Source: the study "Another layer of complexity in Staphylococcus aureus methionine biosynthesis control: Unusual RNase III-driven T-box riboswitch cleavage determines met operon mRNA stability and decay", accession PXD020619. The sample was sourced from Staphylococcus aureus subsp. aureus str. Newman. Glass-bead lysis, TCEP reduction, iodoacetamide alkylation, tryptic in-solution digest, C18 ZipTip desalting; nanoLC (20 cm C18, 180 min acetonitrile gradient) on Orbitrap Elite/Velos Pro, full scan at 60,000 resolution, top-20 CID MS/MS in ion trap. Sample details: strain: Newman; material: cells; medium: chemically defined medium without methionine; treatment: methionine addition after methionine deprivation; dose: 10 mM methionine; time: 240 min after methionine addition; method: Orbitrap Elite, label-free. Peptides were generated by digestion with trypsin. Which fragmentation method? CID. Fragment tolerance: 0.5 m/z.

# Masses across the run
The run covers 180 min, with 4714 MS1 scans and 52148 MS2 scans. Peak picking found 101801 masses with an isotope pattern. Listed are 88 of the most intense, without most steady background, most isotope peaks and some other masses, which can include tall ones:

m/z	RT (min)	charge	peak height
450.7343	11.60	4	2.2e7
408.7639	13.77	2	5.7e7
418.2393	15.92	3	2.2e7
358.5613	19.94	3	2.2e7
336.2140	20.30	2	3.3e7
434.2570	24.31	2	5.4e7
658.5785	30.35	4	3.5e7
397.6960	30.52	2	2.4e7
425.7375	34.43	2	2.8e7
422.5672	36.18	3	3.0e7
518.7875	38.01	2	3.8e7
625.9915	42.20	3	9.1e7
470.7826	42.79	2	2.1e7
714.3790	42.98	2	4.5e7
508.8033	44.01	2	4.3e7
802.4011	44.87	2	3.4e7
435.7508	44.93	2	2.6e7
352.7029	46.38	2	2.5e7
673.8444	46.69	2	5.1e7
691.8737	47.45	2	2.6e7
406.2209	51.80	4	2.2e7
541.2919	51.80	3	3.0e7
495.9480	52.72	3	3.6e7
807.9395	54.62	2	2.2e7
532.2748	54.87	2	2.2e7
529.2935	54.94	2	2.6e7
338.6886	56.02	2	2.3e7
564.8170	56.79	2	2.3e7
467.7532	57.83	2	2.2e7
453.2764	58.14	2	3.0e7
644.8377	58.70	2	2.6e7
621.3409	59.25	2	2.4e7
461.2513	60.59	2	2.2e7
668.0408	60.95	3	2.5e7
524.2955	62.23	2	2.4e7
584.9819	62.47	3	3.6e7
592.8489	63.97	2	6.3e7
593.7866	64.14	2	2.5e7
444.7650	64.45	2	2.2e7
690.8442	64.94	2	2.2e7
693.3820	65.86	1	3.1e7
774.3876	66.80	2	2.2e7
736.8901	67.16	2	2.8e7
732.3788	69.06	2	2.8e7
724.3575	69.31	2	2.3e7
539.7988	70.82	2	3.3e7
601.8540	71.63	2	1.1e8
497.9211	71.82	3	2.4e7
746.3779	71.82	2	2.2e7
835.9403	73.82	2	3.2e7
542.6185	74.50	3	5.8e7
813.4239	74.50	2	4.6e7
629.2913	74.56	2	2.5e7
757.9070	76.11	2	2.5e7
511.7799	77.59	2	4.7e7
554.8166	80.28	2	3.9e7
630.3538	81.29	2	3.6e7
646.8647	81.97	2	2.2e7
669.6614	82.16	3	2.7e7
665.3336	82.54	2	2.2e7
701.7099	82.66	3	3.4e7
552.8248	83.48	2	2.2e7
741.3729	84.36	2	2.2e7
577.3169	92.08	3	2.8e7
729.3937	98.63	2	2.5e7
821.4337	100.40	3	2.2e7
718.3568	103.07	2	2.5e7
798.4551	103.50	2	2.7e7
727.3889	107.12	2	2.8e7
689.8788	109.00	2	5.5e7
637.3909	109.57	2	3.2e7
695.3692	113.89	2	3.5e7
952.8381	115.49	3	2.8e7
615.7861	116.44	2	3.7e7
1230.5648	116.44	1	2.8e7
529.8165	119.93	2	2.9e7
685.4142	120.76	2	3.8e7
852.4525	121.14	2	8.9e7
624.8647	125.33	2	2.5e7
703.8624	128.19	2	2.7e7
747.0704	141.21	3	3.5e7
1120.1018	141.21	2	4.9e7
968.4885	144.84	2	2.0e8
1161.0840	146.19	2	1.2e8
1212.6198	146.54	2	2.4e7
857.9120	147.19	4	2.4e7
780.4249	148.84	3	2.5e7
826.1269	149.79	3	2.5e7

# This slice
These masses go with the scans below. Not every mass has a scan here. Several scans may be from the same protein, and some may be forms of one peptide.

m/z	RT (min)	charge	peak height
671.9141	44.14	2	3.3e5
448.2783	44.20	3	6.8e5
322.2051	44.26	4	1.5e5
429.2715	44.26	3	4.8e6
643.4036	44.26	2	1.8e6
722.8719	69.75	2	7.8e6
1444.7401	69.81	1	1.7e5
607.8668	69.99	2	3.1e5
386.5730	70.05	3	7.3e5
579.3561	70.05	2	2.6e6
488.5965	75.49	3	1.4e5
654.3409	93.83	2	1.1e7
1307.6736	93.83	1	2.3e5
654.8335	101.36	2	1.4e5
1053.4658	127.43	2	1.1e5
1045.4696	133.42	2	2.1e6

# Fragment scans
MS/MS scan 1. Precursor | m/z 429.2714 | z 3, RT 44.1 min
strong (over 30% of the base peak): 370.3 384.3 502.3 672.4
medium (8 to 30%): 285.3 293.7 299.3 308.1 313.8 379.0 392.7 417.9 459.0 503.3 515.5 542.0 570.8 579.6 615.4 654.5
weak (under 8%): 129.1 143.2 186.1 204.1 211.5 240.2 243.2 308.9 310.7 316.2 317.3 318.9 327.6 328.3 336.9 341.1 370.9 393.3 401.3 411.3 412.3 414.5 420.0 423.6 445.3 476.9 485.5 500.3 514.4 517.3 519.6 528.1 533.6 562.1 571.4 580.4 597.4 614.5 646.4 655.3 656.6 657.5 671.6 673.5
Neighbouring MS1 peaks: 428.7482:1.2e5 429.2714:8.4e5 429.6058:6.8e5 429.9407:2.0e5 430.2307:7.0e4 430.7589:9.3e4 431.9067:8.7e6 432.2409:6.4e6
Ions assigned: 204.1 y2 +GK, 317.3 y3 +I, 445.3 y4 +Q, 502.3 y5 +G, 615.4 y6 +I, 672.4 y7 +G, 459.0 y9^2 +PF, 515.5 y10^2 +L, 579.6 y11^2 +K, 370.3 b3 +KKL, 614.5 b5 +PF, 392.7 b7^2 +GI, 542.0 b10^2 +GQI, 308.1 y6^2 or b5^2, 503.3 y5+i, 673.5 y7+i
Assignment: KKLPFGIGQIGK
Confidence: 99%
Source protein: Glycine--tRNA ligase (glyQS, A6QHA8)

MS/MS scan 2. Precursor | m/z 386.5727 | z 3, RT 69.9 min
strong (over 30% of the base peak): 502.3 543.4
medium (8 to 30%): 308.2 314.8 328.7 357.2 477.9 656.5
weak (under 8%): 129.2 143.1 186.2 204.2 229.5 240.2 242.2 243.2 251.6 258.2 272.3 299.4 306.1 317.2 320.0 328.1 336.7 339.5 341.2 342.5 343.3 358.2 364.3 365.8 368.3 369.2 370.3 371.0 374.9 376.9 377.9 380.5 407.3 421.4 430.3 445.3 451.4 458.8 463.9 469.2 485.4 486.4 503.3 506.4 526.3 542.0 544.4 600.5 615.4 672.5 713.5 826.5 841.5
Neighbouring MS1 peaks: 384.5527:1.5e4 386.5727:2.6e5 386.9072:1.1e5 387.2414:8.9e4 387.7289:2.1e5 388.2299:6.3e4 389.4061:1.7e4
Compared with scan 1, this peptide measures about 128.10 Da lighter. The peaks in common include that scan's y2, y3, y4, y5, y6, y7 and y9^2. Shifted by that mass, divided by the ion's charge: scan 1's b3 to 242.2 (b2 here), b5 to 486.4 (b4 here), b7^2 to 328.7 (b6^2 here), b10^2 to 477.9 (b9^2 here).
Ions assigned: 204.2 y2 +GK, 317.2 y3 +I, 445.3 y4 +Q, 502.3 y5 +G, 251.6 y5^2, 615.4 y6 +I, 308.2 y6^2, 672.5 y7 +G, 336.7 y7^2, 458.8 y9^2 +PF, 242.2 b2 +KL, 486.4 b4 +PF, 543.4 b5 +G, 272.3 b5^2, 656.5 b6 +I, 328.7 b6^2, 357.2 b7^2 +G, 841.5 b8 +Q, 421.4 b8^2, 477.9 b9^2 +I, 129.2 y1-18, 186.2 y2-18, 503.3 y5+i, 544.4 b5+i
Assignment: KLPFGIGQIGK
Confidence: 99%
Source protein: Glycine--tRNA ligase (glyQS, A6QHA8)

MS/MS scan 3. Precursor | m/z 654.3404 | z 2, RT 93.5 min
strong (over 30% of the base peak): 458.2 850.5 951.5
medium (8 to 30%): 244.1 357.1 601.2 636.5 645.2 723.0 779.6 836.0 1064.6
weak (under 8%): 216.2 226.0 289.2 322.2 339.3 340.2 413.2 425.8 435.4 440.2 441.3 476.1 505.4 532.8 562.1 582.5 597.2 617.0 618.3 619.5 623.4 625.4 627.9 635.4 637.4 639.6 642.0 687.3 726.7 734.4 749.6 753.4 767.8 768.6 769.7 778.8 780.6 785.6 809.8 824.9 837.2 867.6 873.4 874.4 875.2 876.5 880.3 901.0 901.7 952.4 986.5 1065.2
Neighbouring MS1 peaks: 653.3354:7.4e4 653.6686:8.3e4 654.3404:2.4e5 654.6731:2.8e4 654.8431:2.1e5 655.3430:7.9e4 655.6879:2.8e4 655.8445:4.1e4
Ions assigned: 322.2 y2 +FR, 435.4 y3 +I, 753.4 y6 +GNF, 850.5 y7 +P, 425.8 y7^2, 951.5 y8 +T, 1064.6 y9 +I, 532.8 y9^2, 244.1 b2 +NE, 357.1 b3 +I, 458.2 b4 +T, 873.4 b8, 986.5 b9 +I, 226.0 b2-18, 339.3 b3-18, 440.2 b4-18, 216.2 a2, 645.2 parent-18^2, 952.4 y8+i
Assignment: NEITPGNFIFR
Confidence: 99%
Source protein: Glycine--tRNA ligase (glyQS, A6QHA8)

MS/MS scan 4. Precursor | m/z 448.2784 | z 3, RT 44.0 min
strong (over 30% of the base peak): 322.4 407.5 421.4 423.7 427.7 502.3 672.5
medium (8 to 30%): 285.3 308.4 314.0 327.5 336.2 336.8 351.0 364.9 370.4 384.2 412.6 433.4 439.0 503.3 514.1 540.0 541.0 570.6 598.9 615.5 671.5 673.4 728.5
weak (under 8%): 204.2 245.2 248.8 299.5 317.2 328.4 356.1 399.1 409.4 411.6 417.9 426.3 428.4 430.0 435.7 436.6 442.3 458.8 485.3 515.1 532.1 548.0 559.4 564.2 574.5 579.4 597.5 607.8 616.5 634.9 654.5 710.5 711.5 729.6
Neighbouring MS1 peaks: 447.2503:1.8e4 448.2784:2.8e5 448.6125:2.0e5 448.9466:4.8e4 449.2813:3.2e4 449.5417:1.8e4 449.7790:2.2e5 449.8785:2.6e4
Ions assigned: 204.2 y2 +GK, 502.3 y5 +GQI, 615.5 y6 +I, 308.4 y6^2, 672.5 y7 +G, 458.8 y9^2 +PF, 671.5 b5, 728.5 b6 +G, 364.9 b6^2, 421.4 b7^2 +I, 514.1 b9^2 +GQ, 570.6 b10^2 +I, 598.9 b11^2 +G, 485.3 y5-17, 409.4 b3-18, 710.5 b6-18, 503.3 y5+i, 616.5 y6+i, 673.4 y7+i
Assignment: (+57.02)-KKLPFGIGQIGK
Confidence: 30%
Alternative assignments: KK(+57.02)LPFGIGQIGK (25%); K(+57.02)KLPFGIGQIGK (20%); anything else (25%)
Source protein: Glycine--tRNA ligase (glyQS, A6QHA8), if the peptide is right

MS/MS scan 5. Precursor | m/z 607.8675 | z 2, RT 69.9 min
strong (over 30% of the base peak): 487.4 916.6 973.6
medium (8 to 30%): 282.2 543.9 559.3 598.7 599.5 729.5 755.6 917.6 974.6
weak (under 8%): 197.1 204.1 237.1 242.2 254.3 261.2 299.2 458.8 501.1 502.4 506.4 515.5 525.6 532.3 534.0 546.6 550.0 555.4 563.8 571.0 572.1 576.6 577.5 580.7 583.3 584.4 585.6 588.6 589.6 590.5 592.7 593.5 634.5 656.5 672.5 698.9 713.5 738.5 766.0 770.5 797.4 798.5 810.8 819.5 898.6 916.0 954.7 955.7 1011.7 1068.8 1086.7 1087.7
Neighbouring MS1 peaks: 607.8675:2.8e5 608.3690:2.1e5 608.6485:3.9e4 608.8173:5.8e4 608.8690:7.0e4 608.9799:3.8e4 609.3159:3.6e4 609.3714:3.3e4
Ions assigned: -
Assignment: unknown

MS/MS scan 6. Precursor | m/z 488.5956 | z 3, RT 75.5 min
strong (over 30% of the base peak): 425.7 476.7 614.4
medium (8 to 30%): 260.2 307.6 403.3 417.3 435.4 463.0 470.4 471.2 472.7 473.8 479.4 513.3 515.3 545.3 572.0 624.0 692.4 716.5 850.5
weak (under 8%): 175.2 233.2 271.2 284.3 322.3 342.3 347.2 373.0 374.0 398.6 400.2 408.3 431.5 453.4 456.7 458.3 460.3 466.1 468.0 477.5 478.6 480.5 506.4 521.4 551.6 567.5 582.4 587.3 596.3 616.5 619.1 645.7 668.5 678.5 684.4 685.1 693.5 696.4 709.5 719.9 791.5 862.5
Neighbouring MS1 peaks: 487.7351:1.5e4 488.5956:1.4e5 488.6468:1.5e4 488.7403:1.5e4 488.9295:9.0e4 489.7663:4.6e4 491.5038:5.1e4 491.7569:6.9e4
Against scan 3, the neutral mass is about 156.10 Da heavier. Shared peaks include scan 3's y2, y3, y7 and y7^2. Moved by the same mass: scan 3's b2 to 400.2 (b3 here), b3 to 513.3 (b4 here), b4 to 614.4 (b5 here).
Ions assigned: 175.2 y1 +R, 322.3 y2 +F, 435.4 y3 +I, 582.4 y4 +F, 696.4 y5 +N, 850.5 y7 +PG, 425.7 y7^2, 476.7 y8^2 +T, 271.2 b2 +RN, 400.2 b3 +E, 513.3 b4 +I, 614.4 b5 +T, 307.6 b5^2, 515.3 b9^2, 572.0 b10^2 +I
Assignment: RNEITPGNFIFR
Confidence: 99%
Source protein: Glycine--tRNA ligase (glyQS, A6QHA8)

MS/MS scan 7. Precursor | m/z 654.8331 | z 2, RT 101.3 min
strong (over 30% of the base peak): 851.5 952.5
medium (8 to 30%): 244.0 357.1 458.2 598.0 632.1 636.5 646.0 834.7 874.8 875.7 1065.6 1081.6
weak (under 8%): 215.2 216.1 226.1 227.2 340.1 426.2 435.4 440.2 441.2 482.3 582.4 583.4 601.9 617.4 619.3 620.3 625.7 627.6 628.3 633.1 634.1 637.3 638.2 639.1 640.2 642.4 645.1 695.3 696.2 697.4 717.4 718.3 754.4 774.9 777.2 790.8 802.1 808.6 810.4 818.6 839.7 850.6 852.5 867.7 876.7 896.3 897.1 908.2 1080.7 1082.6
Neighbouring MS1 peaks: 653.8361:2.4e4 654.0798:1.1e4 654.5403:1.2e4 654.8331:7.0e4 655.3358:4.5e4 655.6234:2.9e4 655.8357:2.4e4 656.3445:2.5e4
Compared with scan 3, this peptide measures about 0.99 Da heavier. The peaks in common include scan 3's b2, b3, b4 and y7^2.
Ions assigned: 582.4 y4, 697.4 y5 +N(+0.98), 754.4 y6 +G, 851.5 y7 +P, 426.2 y7^2, 952.5 y8 +T, 1065.6 y9 +I, 598.0 y10^2 +E, 244.0 b2 +NE, 357.1 b3 +I, 458.2 b4 +T, 226.1 b2-18, 227.2 b2-17, 340.1 b3-17, 440.2 b4-18, 216.1 a2, 646.0 parent-18^2, 852.5 y7+i
Assignment: NEITPGN(+0.98)FIFR
Confidence: 95%
Source protein: Glycine--tRNA ligase (glyQS, A6QHA8)

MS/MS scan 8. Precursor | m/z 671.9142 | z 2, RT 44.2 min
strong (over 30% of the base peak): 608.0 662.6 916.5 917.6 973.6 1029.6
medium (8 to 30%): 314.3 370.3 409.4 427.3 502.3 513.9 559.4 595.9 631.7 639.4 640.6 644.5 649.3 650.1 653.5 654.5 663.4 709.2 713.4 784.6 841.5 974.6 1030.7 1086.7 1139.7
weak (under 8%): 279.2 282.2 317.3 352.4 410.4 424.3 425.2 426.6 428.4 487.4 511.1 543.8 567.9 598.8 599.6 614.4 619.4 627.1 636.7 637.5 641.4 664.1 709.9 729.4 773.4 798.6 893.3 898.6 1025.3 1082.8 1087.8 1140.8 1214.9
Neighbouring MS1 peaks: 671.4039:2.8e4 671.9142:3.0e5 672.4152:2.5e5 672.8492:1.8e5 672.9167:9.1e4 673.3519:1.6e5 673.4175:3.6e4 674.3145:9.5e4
Ions assigned: -
Assignment: no reliable match

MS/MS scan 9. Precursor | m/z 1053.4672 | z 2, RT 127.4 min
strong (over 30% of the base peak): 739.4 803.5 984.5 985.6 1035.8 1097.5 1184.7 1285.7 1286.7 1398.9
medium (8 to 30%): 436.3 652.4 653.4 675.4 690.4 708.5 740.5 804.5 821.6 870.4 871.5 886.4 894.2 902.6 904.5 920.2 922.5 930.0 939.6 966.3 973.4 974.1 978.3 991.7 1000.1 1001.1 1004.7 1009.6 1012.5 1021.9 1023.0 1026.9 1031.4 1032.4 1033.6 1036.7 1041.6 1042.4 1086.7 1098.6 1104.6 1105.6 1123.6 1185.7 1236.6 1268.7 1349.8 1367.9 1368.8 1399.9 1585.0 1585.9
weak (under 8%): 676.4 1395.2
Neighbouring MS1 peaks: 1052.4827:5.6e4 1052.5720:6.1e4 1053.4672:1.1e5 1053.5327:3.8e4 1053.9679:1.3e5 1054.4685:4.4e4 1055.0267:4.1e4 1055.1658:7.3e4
Ions assigned: 436.3 y3 +NM(+15.99)R, 652.4 y5 +SE, 739.4 y6 +S, 870.4 y7 +M, 984.5 y8 +N, 1097.5 y9 +L, 1184.7 y10 +S, 1285.7 y11 +T, 1398.9 y12 +L, 1585.0 y13 +W, 894.2 y15^2 +SD, 708.5 b6, 821.6 b7 +L, 922.5 b8 +T, 1009.6 b9 +S, 1236.6 b11 +LN, 1367.9 b12 +M, 1268.7 y11-17, 690.4 b6-18, 803.5 b7-18, 904.5 b8-18, 991.7 b9-18, 1104.6 b10-18, 1349.8 b12-18, 653.4 y5+i, 740.5 y6+i, 804.5 b7-18+i, 871.5 y7+i, 985.6 y8+i, 1098.6 y9+i, 1105.6 b10-18+i, 1185.7 y10+i, 1286.7 y11+i, 1368.8 b12+i, 1399.9 y12+i, 1585.9 y13+i
Assignment: TFASDWLTSLNMSSENM(+15.99)R
Confidence: 99%
Source protein: Glycine--tRNA ligase (glyQS, A6QHA8)

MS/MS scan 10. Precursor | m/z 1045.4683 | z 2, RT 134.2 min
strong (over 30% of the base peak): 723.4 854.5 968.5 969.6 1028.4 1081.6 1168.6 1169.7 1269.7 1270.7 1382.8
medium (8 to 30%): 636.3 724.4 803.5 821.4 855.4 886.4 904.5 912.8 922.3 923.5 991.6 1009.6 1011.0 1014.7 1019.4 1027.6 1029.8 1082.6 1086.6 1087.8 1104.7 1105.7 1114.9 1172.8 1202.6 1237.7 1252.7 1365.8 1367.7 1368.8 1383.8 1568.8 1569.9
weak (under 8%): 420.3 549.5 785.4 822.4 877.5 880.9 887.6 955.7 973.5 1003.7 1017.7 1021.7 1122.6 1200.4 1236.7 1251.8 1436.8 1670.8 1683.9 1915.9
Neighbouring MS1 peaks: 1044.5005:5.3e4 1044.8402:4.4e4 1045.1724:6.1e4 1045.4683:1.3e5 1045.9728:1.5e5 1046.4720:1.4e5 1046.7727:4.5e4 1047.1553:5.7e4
Against scan 9, the neutral mass is about 16.00 Da lighter. Shared peaks include scan 9's b7, b9, b11 and b12. Moved by the same mass: that scan's y3 to 420.3, y5 to 636.3, y6 to 723.4, y7 to 854.5, y8 to 968.5.
Ions assigned: 420.3 y3 +NMR, 549.5 y4 +E, 636.3 y5 +S, 723.4 y6 +S, 854.5 y7 +M, 968.5 y8 +N, 1081.6 y9 +L, 1168.6 y10 +S, 1269.7 y11 +T, 1382.8 y12 +L, 1568.8 y13 +W, 1683.9 y14 +D, 821.4 b7, 1009.6 b9 +TS, 1122.6 b10 +L, 1236.7 b11 +N, 1367.7 b12 +M, 1670.8 b15 +SSE, 1915.9 b17 +NM, 1251.8 y11-18, 1252.7 y11-17, 803.5 b7-18, 904.5 b8-18, 991.6 b9-18, 1104.7 b10-18, 1436.8 b13-18, 724.4 y6+i, 822.4 b7+i, 855.4 y7+i, 969.6 y8+i, 1082.6 y9+i, 1105.7 b10-18+i, 1169.7 y10+i, 1270.7 y11+i, 1383.8 y12+i, 1569.9 y13+i
Assignment: TFASDWLTSLNMSSENMR
Confidence: 99%
Source protein: Glycine--tRNA ligase (glyQS, A6QHA8)

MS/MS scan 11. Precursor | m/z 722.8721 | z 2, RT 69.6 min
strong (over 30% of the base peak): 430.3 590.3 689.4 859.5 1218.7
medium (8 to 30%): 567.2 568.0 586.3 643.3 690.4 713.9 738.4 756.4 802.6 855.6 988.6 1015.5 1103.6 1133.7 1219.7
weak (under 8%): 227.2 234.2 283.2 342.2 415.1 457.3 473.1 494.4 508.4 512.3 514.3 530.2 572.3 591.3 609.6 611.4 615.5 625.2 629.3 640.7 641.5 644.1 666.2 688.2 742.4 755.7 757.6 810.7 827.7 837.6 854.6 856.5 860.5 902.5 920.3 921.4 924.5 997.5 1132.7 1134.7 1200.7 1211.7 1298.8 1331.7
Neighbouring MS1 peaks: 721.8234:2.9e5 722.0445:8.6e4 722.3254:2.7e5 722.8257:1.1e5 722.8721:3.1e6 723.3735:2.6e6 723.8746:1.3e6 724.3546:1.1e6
Ions assigned: 234.2 y2 +SK, 430.3 y4 +PV, 590.3 y5 +C(+57.02), 689.4 y6 +V, 802.6 y7 +I, 859.5 y8 +G, 988.6 y9 +E, 1103.6 y10 +D, 1218.7 y11 +D, 1331.7 y12 +I, 227.2 b2 +II, 342.2 b3 +D, 457.3 b4 +D, 586.3 b5 +E, 643.3 b6 +G, 756.4 b7 +I, 855.6 b8 +V, 1015.5 b9 +C(+57.02), 1211.7 b11 +PV, 1298.8 b12 +S, 572.3 y5-18, 1200.7 y11-18, 738.4 b7-18, 837.6 b8-18, 997.5 b9-18, 713.9 parent-18^2, 591.3 y5+i, 644.1 b6+i, 690.4 y6+i, 757.6 b7+i, 856.5 b8+i, 860.5 y8+i, 1219.7 y11+i
Assignment: IIDDEGIVC(+57.02)PVSK
Confidence: 99%
Source protein: Glycine--tRNA ligase (glyQS, A6QHA8)

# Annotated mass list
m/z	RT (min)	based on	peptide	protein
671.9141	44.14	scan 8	not assigned	-
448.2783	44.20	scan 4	(+57.02)-KKLPFGIGQIGK (only a guess)	glyQS, if the peptide is right
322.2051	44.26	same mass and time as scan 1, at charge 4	KKLPFGIGQIGK	glyQS
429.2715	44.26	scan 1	KKLPFGIGQIGK	glyQS
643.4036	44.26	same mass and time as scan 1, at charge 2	KKLPFGIGQIGK	glyQS
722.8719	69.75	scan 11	IIDDEGIVC(+57.02)PVSK	glyQS
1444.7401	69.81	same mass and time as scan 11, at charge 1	IIDDEGIVC(+57.02)PVSK	glyQS
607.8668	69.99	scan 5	not assigned	-
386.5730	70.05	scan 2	KLPFGIGQIGK	glyQS
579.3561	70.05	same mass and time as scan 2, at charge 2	KLPFGIGQIGK	glyQS
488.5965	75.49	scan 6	RNEITPGNFIFR	glyQS
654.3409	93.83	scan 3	NEITPGNFIFR	glyQS
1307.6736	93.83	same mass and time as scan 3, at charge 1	NEITPGNFIFR	glyQS
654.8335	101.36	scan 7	NEITPGN(+0.98)FIFR	glyQS
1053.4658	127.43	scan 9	TFASDWLTSLNMSSENM(+15.99)R	glyQS
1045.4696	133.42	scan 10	TFASDWLTSLNMSSENMR	glyQS

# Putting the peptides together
- Scans 1, 2, 3, 6, 7, 9, 10 and 11: 6 peptides of Glycine--tRNA ligase (glyQS, A6QHA8). These scans cover residues 129-141, 192-203, 206-217 and 244-261 of its 463 residues. Scan 4 may belong here too.